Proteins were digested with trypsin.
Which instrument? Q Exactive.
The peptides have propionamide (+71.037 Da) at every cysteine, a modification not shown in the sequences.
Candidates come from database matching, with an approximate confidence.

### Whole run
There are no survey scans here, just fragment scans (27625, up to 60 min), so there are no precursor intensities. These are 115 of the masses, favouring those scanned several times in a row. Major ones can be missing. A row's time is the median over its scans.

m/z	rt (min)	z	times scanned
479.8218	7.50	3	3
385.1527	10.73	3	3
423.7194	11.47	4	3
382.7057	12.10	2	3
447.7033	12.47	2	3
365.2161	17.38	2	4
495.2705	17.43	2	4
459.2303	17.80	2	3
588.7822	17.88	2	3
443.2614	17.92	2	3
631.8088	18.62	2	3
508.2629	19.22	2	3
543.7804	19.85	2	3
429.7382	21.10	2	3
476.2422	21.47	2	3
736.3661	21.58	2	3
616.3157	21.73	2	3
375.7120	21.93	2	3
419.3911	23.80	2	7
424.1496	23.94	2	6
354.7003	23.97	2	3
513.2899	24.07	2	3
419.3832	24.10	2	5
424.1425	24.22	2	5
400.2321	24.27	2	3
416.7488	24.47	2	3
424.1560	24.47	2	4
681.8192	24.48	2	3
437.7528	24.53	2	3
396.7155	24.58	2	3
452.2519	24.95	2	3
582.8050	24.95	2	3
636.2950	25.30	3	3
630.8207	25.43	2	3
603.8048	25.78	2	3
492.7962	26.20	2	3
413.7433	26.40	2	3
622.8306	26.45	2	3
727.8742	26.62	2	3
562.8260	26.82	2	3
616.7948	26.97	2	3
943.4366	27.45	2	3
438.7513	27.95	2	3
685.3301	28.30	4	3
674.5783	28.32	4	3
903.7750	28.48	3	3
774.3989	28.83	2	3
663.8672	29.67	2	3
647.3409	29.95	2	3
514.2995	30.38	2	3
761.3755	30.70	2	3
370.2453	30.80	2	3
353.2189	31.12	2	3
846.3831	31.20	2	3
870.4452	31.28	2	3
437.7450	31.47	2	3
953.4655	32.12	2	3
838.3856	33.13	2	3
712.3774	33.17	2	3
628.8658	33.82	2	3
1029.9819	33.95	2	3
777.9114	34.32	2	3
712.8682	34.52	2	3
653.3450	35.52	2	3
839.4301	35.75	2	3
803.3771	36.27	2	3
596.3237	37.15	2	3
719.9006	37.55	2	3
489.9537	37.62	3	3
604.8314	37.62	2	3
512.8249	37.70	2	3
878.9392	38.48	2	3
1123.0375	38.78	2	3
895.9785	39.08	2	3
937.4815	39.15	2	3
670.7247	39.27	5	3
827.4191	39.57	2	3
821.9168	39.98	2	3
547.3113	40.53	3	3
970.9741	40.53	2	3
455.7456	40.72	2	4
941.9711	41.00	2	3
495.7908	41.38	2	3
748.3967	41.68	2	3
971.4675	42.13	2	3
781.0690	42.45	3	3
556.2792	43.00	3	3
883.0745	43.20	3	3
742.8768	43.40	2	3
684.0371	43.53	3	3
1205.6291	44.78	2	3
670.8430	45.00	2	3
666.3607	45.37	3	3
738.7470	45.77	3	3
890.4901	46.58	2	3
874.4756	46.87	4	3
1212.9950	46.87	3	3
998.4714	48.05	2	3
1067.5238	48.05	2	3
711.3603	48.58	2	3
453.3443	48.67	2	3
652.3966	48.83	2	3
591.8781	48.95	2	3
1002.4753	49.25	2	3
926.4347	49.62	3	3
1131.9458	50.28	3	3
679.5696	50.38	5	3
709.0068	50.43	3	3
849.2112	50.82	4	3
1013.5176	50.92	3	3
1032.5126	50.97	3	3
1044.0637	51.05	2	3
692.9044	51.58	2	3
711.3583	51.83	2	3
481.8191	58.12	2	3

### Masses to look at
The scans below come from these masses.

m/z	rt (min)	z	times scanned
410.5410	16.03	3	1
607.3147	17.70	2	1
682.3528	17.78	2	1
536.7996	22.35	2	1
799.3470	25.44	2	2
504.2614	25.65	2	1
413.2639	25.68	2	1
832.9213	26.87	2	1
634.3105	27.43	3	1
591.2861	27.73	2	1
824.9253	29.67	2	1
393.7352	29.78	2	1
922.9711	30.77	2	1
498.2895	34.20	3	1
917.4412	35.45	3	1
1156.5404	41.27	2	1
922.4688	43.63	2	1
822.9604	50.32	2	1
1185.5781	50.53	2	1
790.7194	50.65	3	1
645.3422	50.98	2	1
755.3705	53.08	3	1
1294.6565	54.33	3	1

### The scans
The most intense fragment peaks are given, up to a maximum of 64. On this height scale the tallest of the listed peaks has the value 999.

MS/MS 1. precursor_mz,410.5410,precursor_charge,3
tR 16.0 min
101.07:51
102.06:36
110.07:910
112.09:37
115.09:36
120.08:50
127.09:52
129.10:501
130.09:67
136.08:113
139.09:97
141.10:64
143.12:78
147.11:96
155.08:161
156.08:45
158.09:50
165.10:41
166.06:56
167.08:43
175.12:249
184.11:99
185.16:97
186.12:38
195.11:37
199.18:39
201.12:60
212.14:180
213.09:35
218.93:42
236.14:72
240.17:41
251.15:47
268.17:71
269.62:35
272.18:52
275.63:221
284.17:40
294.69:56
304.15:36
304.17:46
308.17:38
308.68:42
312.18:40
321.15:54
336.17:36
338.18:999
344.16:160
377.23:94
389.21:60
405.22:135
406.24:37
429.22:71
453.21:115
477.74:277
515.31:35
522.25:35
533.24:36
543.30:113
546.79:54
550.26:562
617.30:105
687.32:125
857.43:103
Ions assigned:
immonium H	110.07
immonium R-NH3	112.09
internal-PG-CO	127.09
immonium Y	136.08
internal-PG	155.08
y1-NH3	158.09
y1	175.12
b2-CH4SO	212.14
internal-PD	213.09
internal-IH	251.15
internal-PGI	268.17
y4++	275.63
internal-GIH	308.17
y2-NH3	321.15
y2	338.18
y5++	344.16
b7++	389.21
internal-PGIH	405.22
y7++	429.22
y3	453.21
y8++	477.74
y4-NH3	533.24
b5	543.30
y4	550.26
internal-PGIHPD	617.30
y5	687.32
y7	857.43
Top candidate: M[+15.9949]KPGIHPDYR
Probability correct: 0.99
Alternatives: none

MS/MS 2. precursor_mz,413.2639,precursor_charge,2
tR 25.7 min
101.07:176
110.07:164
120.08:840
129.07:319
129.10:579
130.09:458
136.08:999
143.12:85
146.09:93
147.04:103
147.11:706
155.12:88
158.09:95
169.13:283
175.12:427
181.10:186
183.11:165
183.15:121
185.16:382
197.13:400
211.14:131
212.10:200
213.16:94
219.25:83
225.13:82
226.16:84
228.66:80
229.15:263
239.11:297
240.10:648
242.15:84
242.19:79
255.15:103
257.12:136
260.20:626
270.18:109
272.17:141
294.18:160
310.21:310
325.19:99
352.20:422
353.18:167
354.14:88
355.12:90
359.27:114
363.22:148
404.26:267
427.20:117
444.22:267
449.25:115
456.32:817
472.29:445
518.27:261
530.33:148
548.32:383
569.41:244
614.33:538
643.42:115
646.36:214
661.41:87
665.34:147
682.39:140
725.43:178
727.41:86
Ions assigned:
a1	101.07
y1-H2O	129.10
y1-NH3	130.09
y1	147.11
y4++	228.66
b2-H2O	239.11
b2-NH3	240.10
y2-H2O	242.19
b2	257.12
y2	260.20
internal-LPV	310.21
b3-H2O	352.20
b3-NH3	353.18
y3	359.27
precursor-H2O++	404.26
b4-H2O	449.25
y4	456.32
b5-H2O	548.32
y5	569.41
b6-H2O	661.41
Top candidate: QQLPVLK
Probability correct: 0.99
Alternatives: none

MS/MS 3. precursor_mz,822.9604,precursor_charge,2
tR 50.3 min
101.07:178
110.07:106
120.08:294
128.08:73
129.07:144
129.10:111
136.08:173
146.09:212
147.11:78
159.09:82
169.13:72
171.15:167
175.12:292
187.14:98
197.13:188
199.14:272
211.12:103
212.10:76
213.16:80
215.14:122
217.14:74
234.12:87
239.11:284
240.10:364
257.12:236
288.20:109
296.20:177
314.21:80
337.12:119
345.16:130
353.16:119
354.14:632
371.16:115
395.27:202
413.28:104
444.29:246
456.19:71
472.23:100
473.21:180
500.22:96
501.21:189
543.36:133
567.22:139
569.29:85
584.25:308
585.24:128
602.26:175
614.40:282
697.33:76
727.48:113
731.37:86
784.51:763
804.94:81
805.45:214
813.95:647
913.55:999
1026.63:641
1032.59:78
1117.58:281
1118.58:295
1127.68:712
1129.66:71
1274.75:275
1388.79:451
Ions assigned:
a1	101.07
immonium F	120.08
y1	175.12
internal-TI-CO	187.14
internal-TI-H2O	197.13
internal-VI	213.16
internal-TI	215.14
b2-H2O	239.11
b2-NH3	240.10
b2	257.12
y2	288.20
b3-H2O	353.16
b3-NH3	354.14
b3	371.16
y4	444.29
b4-H2O	500.22
b4-NH3	501.21
y5	543.36
b5-NH3	602.26
y6	614.40
y7	727.48
y8	784.51
precursor-H2O++	813.95
y9	913.55
y10	1026.63
y11	1127.68
y12	1274.75
y13	1388.79
Top candidate: QQNFTIEGLAVGVIR
Probability correct: 0.99
Alternatives: none

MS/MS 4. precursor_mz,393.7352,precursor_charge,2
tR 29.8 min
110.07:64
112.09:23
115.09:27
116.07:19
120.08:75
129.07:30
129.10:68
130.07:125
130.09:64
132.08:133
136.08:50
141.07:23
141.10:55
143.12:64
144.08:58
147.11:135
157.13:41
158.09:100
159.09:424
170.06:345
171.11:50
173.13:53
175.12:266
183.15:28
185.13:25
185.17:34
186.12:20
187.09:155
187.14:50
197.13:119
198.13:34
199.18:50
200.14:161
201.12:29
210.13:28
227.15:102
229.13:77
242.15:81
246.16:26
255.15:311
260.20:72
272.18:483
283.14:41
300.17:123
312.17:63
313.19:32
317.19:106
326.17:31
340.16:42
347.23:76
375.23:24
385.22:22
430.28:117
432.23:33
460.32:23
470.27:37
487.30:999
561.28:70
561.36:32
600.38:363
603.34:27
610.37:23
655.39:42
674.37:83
Ions assigned:
immonium R-NH3	112.09
internal-IG-CO	143.12
internal-IA-CO	157.13
y1-NH3	158.09
immonium W	159.09
internal-IG	171.11
y1	175.12
internal-IA	185.13
y2-NH3	229.13
internal-GIA	242.15
y2	246.16
a2	272.18
b2	300.17
internal-GIAA	313.19
y3	317.19
precursor-NH3++	385.22
y4	430.28
b4	470.27
y5	487.30
y6	600.38
Top candidate: WIGIAAR
Probability correct: 0.99
Alternatives: none

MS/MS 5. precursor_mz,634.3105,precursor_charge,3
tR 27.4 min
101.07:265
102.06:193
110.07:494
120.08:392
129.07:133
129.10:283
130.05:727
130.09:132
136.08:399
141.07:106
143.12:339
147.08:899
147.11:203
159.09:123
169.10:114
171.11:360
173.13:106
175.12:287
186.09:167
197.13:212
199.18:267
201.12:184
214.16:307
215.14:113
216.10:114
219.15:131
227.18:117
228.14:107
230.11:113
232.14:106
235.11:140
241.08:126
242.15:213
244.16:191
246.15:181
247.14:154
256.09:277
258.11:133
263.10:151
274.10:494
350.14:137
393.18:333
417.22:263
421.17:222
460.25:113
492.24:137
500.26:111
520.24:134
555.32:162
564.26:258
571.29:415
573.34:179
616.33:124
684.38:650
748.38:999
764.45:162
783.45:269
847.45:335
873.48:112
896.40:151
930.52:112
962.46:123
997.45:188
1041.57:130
Ions assigned: no assignments
Top candidate: no peptide assigned

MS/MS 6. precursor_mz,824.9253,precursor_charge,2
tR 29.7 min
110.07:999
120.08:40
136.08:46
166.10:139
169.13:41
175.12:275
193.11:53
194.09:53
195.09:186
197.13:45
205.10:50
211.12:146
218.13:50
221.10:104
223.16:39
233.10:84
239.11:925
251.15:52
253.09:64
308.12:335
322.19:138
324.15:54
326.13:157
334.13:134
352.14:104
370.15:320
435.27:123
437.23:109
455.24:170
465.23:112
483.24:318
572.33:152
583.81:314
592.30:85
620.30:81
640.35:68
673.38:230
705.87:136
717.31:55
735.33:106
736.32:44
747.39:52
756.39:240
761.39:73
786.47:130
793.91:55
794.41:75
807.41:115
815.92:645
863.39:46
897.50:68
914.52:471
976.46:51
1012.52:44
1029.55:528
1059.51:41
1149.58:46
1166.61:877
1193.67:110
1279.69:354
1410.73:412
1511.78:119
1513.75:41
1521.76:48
Ions assigned:
immonium H	110.07
immonium F	120.08
y1	175.12
internal-TM-CO	205.10
a2	211.12
b2-H2O	221.10
internal-IH-CO	223.16
internal-TM	233.10
b2	239.11
internal-IH	251.15
internal-HD	253.09
y2	322.19
b3-H2O	352.14
b3	370.15
y3	435.27
a4	455.24
b4-H2O	465.23
b4	483.24
y4	572.33
y9++	583.81
a5	592.30
b5	620.30
y10++	640.35
y5	673.38
y11++	705.87
b6-H2O	717.31
b6	735.33
y12-H2O++	747.39
y12++	756.39
y6	786.47
precursor-H2O++	815.92
b7	863.39
y7-NH3	897.50
y7	914.52
b8	976.46
y8-NH3	1012.52
y8	1029.55
b9-H2O	1059.51
y9-NH3	1149.58
y9	1166.61
y10	1279.69
y11	1410.73
y12	1511.78
Top candidate: HTMIHDQITHLFR
Probability correct: 0.99
Alternatives: none

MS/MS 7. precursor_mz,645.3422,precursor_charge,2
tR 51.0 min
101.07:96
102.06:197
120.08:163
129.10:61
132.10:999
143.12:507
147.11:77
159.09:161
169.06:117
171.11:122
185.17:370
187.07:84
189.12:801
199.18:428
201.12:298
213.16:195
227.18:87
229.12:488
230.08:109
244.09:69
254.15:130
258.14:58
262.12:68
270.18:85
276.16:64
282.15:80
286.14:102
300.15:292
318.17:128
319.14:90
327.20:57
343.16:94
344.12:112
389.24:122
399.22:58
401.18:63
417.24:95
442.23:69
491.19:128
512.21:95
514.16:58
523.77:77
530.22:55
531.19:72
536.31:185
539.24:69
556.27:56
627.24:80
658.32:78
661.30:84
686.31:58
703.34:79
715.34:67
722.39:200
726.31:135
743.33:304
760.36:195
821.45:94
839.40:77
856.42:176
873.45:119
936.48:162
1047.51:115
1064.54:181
Ions assigned:
immonium E	102.06
immonium F	120.08
y1	132.10
internal-EG-H2O	169.06
y2-H2O	171.11
a2	185.17
internal-EG	187.07
y2	189.12
internal-VE-CO	201.12
b2	213.16
internal-VE	229.12
internal-ND	230.08
internal-NF	262.12
internal-GIV	270.18
internal-VEG	286.14
y3-H2O	300.15
y3	318.17
internal-NFG	319.14
b3	327.20
internal-IND	343.16
internal-NDN	344.12
y4-H2O	399.22
y4	417.24
b4	442.23
internal-NDNF	491.19
b5-NH3	539.24
b5	556.27
b6-NH3	686.31
b6	703.34
b7-NH3	743.33
b7	760.36
b8-NH3	856.42
b8	873.45
Top candidate: VINDNFGIVEGL
Probability correct: 0.99
Alternatives: none

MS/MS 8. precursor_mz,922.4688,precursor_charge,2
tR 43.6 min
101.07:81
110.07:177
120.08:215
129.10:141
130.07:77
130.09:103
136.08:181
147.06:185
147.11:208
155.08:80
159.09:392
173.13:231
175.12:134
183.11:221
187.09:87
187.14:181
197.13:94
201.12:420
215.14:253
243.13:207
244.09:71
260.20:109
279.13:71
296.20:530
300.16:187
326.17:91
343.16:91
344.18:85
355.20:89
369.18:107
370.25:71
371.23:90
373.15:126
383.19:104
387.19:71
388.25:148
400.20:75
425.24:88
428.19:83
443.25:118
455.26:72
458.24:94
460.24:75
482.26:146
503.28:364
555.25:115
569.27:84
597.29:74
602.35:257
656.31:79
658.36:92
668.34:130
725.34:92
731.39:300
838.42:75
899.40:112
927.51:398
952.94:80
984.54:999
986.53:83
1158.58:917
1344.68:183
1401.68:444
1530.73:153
Ions assigned:
immonium Q	101.07
y1-H2O	129.10
y1-NH3	130.09
y1	147.11
internal-GP	155.08
immonium W	159.09
a2	173.13
b2-H2O	183.11
internal-TI-CO	187.14
internal-PV	197.13
b2	201.12
internal-TI	215.14
internal-IE	243.13
internal-DQ	244.09
y2	260.20
b3-H2O	296.20
internal-IEG	300.16
internal-PVE	326.17
internal-VDQ	343.16
internal-TIE	344.18
y3-H2O	370.25
y3-NH3	371.23
internal-EGW	373.15
internal-GPVE	383.19
y3	388.25
b4-H2O	425.24
internal-CGPV	428.19
b4	443.25
y8-H2O++	455.26
b5-H2O	482.26
y4	503.28
y5	602.35
b6-H2O	668.34
y6	731.39
y8	927.51
y9	984.54
y10	1158.58
y12	1401.68
y13	1530.73
Top candidate: VTIEGWCGPVEVDQIK
Probability correct: 0.99
Alternatives: none

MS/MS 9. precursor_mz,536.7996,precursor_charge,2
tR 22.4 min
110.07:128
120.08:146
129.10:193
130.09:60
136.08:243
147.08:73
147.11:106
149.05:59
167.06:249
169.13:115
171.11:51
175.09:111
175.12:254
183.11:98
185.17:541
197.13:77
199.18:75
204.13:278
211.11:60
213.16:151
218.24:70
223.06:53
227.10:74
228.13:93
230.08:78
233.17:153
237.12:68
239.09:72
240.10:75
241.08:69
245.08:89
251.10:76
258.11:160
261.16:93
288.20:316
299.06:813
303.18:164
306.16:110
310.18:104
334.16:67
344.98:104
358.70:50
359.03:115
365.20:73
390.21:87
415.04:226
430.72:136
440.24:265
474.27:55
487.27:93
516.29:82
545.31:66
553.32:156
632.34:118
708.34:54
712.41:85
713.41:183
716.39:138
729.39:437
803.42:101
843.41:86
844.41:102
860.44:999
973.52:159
Ions assigned:
y1	175.12
a2	185.17
b2	213.16
y2	303.18
y3	390.21
y7++	430.72
y8++	487.27
y6	803.42
y7-NH3	843.41
y7	860.44
y8	973.52
Top candidate: VLGEQRSQR
Probability correct: 0.80
Alternatives: none

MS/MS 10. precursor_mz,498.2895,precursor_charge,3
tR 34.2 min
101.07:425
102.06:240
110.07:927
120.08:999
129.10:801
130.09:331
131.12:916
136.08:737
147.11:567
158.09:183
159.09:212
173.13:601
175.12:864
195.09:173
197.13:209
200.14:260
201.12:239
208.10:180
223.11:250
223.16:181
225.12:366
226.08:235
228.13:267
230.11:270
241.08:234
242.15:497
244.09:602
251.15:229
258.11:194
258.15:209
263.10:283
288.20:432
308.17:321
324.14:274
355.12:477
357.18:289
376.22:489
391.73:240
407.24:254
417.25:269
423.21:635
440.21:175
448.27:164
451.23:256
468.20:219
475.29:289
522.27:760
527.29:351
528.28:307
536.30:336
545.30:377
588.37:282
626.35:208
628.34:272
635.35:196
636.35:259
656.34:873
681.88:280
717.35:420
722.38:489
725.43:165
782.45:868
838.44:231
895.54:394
Ions assigned:
immonium Q	101.07
immonium E	102.06
immonium H	110.07
y1-H2O	129.10
y1-NH3	130.09
y1	147.11
b2-NH3	225.12
b2	242.15
y2-NH3	258.15
internal-IGH	308.17
internal-ENL	357.18
y3	376.22
y7++	391.73
internal-GHLV	407.24
y8++	448.27
b4-NH3	468.20
y4	475.29
y5	588.37
y11++	626.35
y12-NH3++	681.88
y6	725.43
y7	782.45
y8	895.54
Top candidate: LQENLIGHLVTQK
Probability correct: 0.99
Alternatives: none
Likely interfering peptide: VWHILQGDQELR [z=3] - y1 175.12, y2 288.20, y3 417.25, b3 423.21, b4 536.30, y4 545.30, y6 717.35

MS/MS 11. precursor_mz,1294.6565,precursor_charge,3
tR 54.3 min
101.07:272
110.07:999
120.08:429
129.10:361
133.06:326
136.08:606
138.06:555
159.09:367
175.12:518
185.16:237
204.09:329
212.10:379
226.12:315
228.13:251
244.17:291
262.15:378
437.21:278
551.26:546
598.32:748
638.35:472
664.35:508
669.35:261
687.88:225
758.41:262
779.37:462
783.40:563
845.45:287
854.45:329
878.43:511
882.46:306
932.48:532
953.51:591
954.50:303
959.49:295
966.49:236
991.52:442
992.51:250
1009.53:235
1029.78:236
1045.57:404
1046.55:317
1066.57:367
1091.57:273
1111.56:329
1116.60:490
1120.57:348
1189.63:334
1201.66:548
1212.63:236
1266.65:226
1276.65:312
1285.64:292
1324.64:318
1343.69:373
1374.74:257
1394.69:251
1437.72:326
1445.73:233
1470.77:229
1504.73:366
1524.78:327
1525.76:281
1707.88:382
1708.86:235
Ions assigned: no assignments
Top candidate: unknown

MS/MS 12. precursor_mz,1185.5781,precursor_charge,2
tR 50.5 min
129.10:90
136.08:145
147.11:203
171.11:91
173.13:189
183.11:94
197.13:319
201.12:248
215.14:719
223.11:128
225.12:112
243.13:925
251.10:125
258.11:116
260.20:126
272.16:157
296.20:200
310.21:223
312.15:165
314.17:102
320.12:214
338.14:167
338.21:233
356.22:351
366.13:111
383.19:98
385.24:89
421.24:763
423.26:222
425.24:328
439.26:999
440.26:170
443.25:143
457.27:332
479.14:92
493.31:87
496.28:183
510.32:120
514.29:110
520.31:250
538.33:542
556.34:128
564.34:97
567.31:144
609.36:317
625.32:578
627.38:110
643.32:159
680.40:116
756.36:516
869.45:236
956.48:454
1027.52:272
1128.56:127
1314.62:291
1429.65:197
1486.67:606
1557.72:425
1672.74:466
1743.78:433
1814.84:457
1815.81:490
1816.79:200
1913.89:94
Ions assigned:
y1-H2O	129.10
immonium Y	136.08
y1	147.11
internal-VA	171.11
internal-TV-CO	173.13
internal-TV-H2O	183.11
internal-TV	201.12
a2	215.14
b2-H2O	225.12
b2	243.13
internal-AAD	258.11
y2	260.20
internal-TVA	272.16
b3-H2O	338.21
b3	356.22
internal-SDY	366.13
internal-LTVA	385.24
y3	423.26
b4-H2O	439.26
b4	457.27
b5-H2O	538.33
b5	556.34
b6-H2O	609.36
y5	625.32
b6	627.38
b7-H2O	680.40
y6	756.36
y7	869.45
y8	956.48
y9	1027.52
y10	1128.56
y12	1314.62
y13	1429.65
y14	1486.67
y15	1557.72
y16	1672.74
y17	1743.78
y19	1913.89
Top candidate: ELLTVAADAGDEGTASLMSDYIK
Probability correct: 0.99
Alternatives: none

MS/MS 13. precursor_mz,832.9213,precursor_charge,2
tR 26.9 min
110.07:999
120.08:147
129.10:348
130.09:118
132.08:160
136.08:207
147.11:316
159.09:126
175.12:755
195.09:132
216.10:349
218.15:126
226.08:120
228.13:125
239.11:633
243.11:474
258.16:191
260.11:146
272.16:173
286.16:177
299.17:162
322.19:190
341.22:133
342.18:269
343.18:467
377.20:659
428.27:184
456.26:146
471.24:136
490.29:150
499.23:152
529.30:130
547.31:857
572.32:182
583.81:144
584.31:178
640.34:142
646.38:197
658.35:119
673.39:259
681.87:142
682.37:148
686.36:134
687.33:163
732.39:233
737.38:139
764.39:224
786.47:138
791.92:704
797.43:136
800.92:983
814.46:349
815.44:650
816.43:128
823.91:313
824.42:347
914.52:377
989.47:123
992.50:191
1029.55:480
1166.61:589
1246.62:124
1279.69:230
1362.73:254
Relative to scan 6, this peptide measures about 15.99 Da heavier. Shared peaks include scan 6's y1, y2, y6, y7, y8, y9, y9++ and y10. Shifted by that mass, divided by the ion's charge: that scan's b4 to 499.23, y12++ to 764.39.
Ions assigned:
immonium H	110.07
immonium F	120.08
y1	175.12
b2	239.11
y2	322.19
a4	471.24
b4	499.23
y9++	583.81
y9++ isotope	584.31
y12-CH4SO++	732.39
y12++	764.39
y6	786.47
precursor-CH4SO++	800.92
precursor-H2O++	823.91
precursor-H2O++ isotope	824.42
y7	914.52
y8	1029.55
y9	1166.61
y10	1279.69
y11-CH4SO	1362.73
Top candidate: HTM[+15.9949]IHDQITHLFR
Probability correct: 0.99
Alternatives: none

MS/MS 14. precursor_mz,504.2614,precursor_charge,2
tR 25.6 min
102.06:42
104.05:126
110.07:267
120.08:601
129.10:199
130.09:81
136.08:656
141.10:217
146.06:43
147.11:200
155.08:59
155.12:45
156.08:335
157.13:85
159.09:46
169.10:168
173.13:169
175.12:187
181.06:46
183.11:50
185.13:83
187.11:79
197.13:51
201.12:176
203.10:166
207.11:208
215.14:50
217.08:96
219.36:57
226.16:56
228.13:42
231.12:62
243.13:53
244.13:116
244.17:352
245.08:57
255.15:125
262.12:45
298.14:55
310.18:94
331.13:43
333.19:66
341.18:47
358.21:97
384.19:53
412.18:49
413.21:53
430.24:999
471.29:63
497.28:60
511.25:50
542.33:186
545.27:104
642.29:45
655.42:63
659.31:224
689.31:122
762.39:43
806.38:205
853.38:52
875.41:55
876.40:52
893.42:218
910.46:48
Ions assigned: no assignments
Top candidate: no peptide assigned

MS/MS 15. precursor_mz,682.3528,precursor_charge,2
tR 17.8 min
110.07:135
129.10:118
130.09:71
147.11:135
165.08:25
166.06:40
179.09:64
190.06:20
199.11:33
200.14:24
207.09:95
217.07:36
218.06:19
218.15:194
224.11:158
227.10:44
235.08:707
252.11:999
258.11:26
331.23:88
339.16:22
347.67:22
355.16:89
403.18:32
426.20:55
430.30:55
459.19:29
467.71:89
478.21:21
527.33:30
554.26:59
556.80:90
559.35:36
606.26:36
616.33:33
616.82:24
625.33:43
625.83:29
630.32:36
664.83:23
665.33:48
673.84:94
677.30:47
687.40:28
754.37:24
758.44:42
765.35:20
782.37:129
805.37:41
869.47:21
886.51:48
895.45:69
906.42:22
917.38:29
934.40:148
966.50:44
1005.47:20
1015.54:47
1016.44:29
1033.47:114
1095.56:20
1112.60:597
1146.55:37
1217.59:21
Ions assigned:
immonium H	110.07
y1-H2O	129.10
y1-NH3	130.09
y1	147.11
internal-PE-CO	199.11
y2-H2O	200.14
y2	218.15
a2	224.11
internal-PE	227.10
b2-NH3	235.08
b2	252.11
internal-EQ	258.11
y3	331.23
b6++	339.16
internal-PEQ	355.16
b7++	403.18
internal-PEQA	426.20
y4	430.30
b8-NH3++	459.19
b8++	467.71
b4	478.21
internal-PEQAQ	554.26
y10++	556.80
y5	559.35
b5	606.26
y11-H2O++	616.33
y11-NH3++	616.82
y11++	625.33
precursor-NH3++	673.84
b6	677.30
y6	687.40
y7	758.44
b7	805.37
y8-NH3	869.47
y8	886.51
b8-NH3	917.38
b8	934.40
a9	1005.47
y9	1015.54
b9-NH3	1016.44
b9	1033.47
y10-NH3	1095.56
y10	1112.60
b10	1146.55
b11	1217.59
Top candidate: NHPEQAQEVLAK
Probability correct: 0.99
Alternatives: none

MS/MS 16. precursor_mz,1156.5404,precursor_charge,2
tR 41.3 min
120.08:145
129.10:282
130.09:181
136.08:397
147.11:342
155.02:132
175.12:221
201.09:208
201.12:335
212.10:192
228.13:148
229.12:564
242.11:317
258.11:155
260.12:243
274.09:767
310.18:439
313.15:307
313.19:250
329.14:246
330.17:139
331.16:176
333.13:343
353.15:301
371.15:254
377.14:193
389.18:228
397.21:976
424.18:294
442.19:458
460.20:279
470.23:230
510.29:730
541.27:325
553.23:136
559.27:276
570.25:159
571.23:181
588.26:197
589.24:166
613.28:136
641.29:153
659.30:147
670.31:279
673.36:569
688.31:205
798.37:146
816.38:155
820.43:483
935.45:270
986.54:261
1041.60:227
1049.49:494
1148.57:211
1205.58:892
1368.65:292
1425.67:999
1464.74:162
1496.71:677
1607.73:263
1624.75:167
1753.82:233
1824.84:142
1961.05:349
Ions assigned:
immonium F	120.08
y1-H2O	129.10
y1-NH3	130.09
immonium Y	136.08
y1	147.11
internal-AE	201.09
a2	201.12
b2	229.12
internal-TGT-H2O	242.11
internal-EQ	258.11
internal-TGT	260.12
y2	310.18
internal-AEQ	329.14
b3	330.17
internal-TGTA	331.16
internal-NDF	377.14
y3	397.21
b5-H2O	470.23
y4	510.29
b6-H2O	541.27
b6	559.27
b7-H2O	670.31
y5	673.36
b7	688.31
b8-H2O	798.37
b8	816.38
y6	820.43
y7	935.45
y8	1049.49
y9	1148.57
y10	1205.58
y11	1368.65
y12	1425.67
y13	1496.71
y14-NH3	1607.73
y14	1624.75
y15	1753.82
y16	1824.84
Top candidate: VETGTAEQAGYGVNDFYLSYK
Probability correct: 0.99
Alternatives: none

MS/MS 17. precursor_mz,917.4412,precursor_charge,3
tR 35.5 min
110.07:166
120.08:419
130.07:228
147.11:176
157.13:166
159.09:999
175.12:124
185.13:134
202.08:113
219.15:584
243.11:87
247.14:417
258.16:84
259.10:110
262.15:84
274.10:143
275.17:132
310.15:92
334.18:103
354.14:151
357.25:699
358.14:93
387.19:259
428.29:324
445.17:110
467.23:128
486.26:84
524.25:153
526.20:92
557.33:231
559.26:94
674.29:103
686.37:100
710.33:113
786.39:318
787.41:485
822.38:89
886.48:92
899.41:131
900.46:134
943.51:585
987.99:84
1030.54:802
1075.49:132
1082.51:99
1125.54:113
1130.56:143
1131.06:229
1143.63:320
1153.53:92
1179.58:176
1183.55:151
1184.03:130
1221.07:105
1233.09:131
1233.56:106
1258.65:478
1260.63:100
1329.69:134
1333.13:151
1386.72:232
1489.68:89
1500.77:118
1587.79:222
Ions assigned: no assignments
Top candidate: no peptide assigned

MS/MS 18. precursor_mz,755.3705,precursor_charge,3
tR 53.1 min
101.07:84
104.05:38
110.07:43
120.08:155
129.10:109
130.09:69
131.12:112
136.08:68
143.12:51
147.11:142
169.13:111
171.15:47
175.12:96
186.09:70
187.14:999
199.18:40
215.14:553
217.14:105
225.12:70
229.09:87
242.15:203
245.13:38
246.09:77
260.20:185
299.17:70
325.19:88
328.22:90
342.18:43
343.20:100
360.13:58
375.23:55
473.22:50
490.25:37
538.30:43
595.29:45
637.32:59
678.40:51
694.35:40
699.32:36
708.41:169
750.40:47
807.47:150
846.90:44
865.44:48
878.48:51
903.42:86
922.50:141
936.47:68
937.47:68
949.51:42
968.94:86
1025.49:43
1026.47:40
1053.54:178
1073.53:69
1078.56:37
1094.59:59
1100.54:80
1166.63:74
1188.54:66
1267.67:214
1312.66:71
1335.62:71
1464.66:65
Ions assigned:
immonium M	104.05
immonium H	110.07
immonium F	120.08
y1-H2O	129.10
y1-NH3	130.09
y1	147.11
a2	187.14
b2	215.14
internal-IM-CO	217.14
internal-NN	229.09
internal-IM	245.13
internal-MN	246.09
y2	260.20
b3	328.22
internal-NNL	342.18
y3	375.23
internal-IMNN	473.22
y4	490.25
y5	637.32
y6	750.40
y7	865.44
y15++	903.42
y8	936.47
y8 isotope	937.47
y16++	968.94
y17++	1025.49
y9	1073.53
y11	1335.62
y12	1464.66
Top candidate: TLIMNNLEFDHADIFDDLK
Probability correct: 0.99
Alternatives: none

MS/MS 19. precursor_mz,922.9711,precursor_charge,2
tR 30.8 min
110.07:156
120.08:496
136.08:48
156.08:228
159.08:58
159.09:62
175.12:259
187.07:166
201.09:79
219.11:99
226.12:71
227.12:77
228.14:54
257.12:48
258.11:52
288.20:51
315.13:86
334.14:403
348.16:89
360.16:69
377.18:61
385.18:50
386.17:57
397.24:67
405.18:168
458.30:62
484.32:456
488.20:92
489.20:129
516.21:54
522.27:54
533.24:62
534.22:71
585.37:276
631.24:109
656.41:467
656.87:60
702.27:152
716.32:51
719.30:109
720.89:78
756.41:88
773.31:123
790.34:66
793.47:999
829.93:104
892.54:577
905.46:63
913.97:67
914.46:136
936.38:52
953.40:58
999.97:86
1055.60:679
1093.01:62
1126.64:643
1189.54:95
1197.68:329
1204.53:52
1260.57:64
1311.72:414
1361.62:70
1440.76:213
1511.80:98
Ions assigned:
immonium H	110.07
immonium F	120.08
immonium Y	136.08
a2	159.08
y1	175.12
b2	187.07
internal-AE	201.09
internal-FA	219.11
internal-NAA	257.12
y2	288.20
internal-AEN	315.13
b3	334.14
internal-EFA	348.16
a4	377.18
internal-AENA	386.17
b4	405.18
y4	484.32
b5-H2O	516.21
b5	534.22
y5	585.37
b6-NH3	631.24
y6	656.41
b7-NH3	702.27
b7	719.30
y13++	720.89
y14++	756.41
b8-NH3	773.31
b8	790.34
y7	793.47
y15++	829.93
y8	892.54
precursor-H2O++	913.97
precursor-NH3++	914.46
b9-NH3	936.38
b9	953.40
y9	1055.60
y10	1126.64
b11	1189.54
y11	1197.68
b12	1260.57
y12	1311.72
b13	1361.62
y13	1440.76
y14	1511.80
Top candidate: GEFAENAAYVHATPVIR
Probability correct: 0.99
Alternatives: none

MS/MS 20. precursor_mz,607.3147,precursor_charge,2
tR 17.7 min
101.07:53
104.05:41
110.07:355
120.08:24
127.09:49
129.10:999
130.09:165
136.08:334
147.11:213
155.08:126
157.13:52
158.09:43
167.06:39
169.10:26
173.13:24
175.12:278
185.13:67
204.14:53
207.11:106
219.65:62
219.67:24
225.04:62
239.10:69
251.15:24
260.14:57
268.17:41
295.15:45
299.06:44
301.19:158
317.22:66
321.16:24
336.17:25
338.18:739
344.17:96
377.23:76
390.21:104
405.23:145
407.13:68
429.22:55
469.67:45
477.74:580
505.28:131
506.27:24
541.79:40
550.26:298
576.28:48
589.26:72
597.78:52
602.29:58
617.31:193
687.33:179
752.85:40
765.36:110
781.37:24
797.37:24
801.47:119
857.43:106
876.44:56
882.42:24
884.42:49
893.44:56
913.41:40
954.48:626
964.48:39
Compared with scan 1, the neutral mass is about 15.99 Da lighter. The peaks in common include scan 1's y1, y2, y4, y5, y5++, y7, y7++ and y8++.
Ions assigned:
immonium M	104.05
immonium H	110.07
internal-PG-CO	127.09
immonium Y	136.08
internal-PG	155.08
y1-NH3	158.09
y1	175.12
internal-IH	251.15
b2	260.14
internal-PGI	268.17
y2-NH3	321.16
y2	338.18
y5++	344.17
internal-PGIH	405.23
y7++	429.22
y8++	477.74
y9++	541.79
y4	550.26
internal-PGIHPD	617.31
y5	687.33
y7	857.43
b8	876.44
y8	954.48
Top candidate: MKPGIHPDYR
Probability correct: 0.99
Alternatives: none

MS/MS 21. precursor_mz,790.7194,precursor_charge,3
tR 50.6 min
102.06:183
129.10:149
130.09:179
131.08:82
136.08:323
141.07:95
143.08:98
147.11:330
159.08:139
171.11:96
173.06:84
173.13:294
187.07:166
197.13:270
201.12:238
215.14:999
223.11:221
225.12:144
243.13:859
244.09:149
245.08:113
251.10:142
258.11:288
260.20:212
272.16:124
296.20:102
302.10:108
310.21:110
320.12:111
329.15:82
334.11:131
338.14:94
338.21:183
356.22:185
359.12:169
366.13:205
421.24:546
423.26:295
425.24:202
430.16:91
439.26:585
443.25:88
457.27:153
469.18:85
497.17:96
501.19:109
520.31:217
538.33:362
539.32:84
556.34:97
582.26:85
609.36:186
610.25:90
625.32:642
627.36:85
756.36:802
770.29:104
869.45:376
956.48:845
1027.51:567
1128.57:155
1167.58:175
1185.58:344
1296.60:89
The same neutral mass as scan 12, at another charge and at about the same time. Recurring here: that scan's y2, y3, y5, y6, y7, y8, y9 and y10.
Ions assigned:
a1	102.06
y1-H2O	129.10
y1-NH3	130.09
internal-GT-CO	131.08
immonium Y	136.08
internal-GT-H2O	141.07
internal-AA	143.08
y1	147.11
internal-GT	159.08
internal-VA	171.11
internal-GD	173.06
internal-TV-CO	173.13
internal-AD	187.07
internal-TV	201.12
a2	215.14
b2-H2O	225.12
b2	243.13
internal-DAG	244.09
internal-DE	245.08
internal-AAD	258.11
y2	260.20
internal-TVA	272.16
internal-GDE	302.10
internal-AADA	329.15
internal-MSD	334.11
b3-H2O	338.21
b3	356.22
internal-DAGD	359.12
internal-SDY	366.13
y3	423.26
b4-H2O	439.26
b4	457.27
b5-H2O	538.33
b5	556.34
b6-H2O	609.36
y5	625.32
y6	756.36
y7	869.45
y8	956.48
y9	1027.51
y10	1128.57
y11-H2O	1167.58
precursor++	1185.58
Top candidate: ELLTVAADAGDEGTASLMSDYIK
Probability correct: 0.99
Alternatives: none

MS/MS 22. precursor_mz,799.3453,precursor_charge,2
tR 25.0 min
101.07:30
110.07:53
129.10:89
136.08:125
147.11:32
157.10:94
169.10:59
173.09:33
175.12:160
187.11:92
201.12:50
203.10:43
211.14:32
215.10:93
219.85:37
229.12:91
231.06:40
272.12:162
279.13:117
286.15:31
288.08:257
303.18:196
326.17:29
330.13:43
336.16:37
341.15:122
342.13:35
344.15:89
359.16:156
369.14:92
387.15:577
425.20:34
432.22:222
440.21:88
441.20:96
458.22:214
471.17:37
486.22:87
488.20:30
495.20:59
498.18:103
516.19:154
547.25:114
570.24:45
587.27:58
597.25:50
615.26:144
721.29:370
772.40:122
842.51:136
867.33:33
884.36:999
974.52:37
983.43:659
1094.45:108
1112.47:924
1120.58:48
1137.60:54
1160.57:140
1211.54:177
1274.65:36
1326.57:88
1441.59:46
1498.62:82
Ions assigned:
immonium Q	101.07
a2	129.10
immonium Y	136.08
b2	157.10
y1	175.12
internal-DV-CO	187.11
internal-VE-CO	201.12
internal-DV	215.10
internal-VE	229.12
internal-DD	231.06
b3	272.12
y2-NH3	286.15
internal-GDD	288.08
y2	303.18
internal-DDV	330.13
internal-DVE	344.15
a4	359.16
b4-H2O	369.14
b4	387.15
y3	432.22
a5	458.22
b5	486.22
y4	547.25
b6-H2O	597.25
b6	615.26
y5	721.29
y6-NH3	867.33
y6	884.36
y7	983.43
y8-H2O	1094.45
y8	1112.47
y9	1211.54
y10	1326.57
y11	1441.59
y12	1498.62
Top candidate: VGDDVEVYCDEQR
Probability correct: 0.99
Alternatives: none

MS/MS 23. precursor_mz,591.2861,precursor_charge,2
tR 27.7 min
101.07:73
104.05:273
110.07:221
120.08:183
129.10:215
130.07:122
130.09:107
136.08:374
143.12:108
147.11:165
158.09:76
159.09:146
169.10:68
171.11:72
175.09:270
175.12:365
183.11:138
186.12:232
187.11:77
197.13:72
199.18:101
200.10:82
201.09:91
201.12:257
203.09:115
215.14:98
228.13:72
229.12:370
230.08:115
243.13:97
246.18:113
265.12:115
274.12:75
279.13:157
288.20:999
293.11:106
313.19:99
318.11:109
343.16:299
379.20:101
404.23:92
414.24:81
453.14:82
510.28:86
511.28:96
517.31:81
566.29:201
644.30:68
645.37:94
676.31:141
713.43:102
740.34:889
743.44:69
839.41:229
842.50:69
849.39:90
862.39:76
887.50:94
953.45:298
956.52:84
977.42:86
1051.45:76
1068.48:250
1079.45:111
Ions assigned:
immonium Y	136.08
y1-NH3	158.09
y1	175.12
a2	201.12
b2	229.12
internal-DN	230.08
y2	288.20
b3	343.16
internal-CYD	453.14
y4	566.29
y5	740.34
y6	839.41
y7	953.45
y8-NH3	1051.45
y8	1068.48
Top candidate: LDNVCYDIR
Probability correct: 0.99
Alternatives: none
Likely interfering peptide: YEELQITAGR [z=2] - b2 293.11, y4 404.23, y5 517.31, y6 645.37, y8 887.50

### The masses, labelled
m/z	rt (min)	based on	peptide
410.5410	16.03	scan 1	M[+15.9949]KPGIHPDYR
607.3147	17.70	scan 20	MKPGIHPDYR
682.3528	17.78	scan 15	NHPEQAQEVLAK
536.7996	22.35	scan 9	VLGEQRSQR (uncertain)
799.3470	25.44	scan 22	VGDDVEVYCDEQR
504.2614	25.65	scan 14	unlabelled
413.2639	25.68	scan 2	QQLPVLK
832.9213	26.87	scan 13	HTM[+15.9949]IHDQITHLFR
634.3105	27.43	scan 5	unlabelled
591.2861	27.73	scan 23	LDNVCYDIR
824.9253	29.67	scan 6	HTMIHDQITHLFR
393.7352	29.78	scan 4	WIGIAAR
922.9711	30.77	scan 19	GEFAENAAYVHATPVIR
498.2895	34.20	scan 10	LQENLIGHLVTQK
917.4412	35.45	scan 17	unlabelled
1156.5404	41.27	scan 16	VETGTAEQAGYGVNDFYLSYK
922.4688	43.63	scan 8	VTIEGWCGPVEVDQIK
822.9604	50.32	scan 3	QQNFTIEGLAVGVIR
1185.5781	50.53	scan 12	ELLTVAADAGDEGTASLMSDYIK
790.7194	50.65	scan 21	ELLTVAADAGDEGTASLMSDYIK
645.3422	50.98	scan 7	VINDNFGIVEGL
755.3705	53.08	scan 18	TLIMNNLEFDHADIFDDLK
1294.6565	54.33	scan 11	unlabelled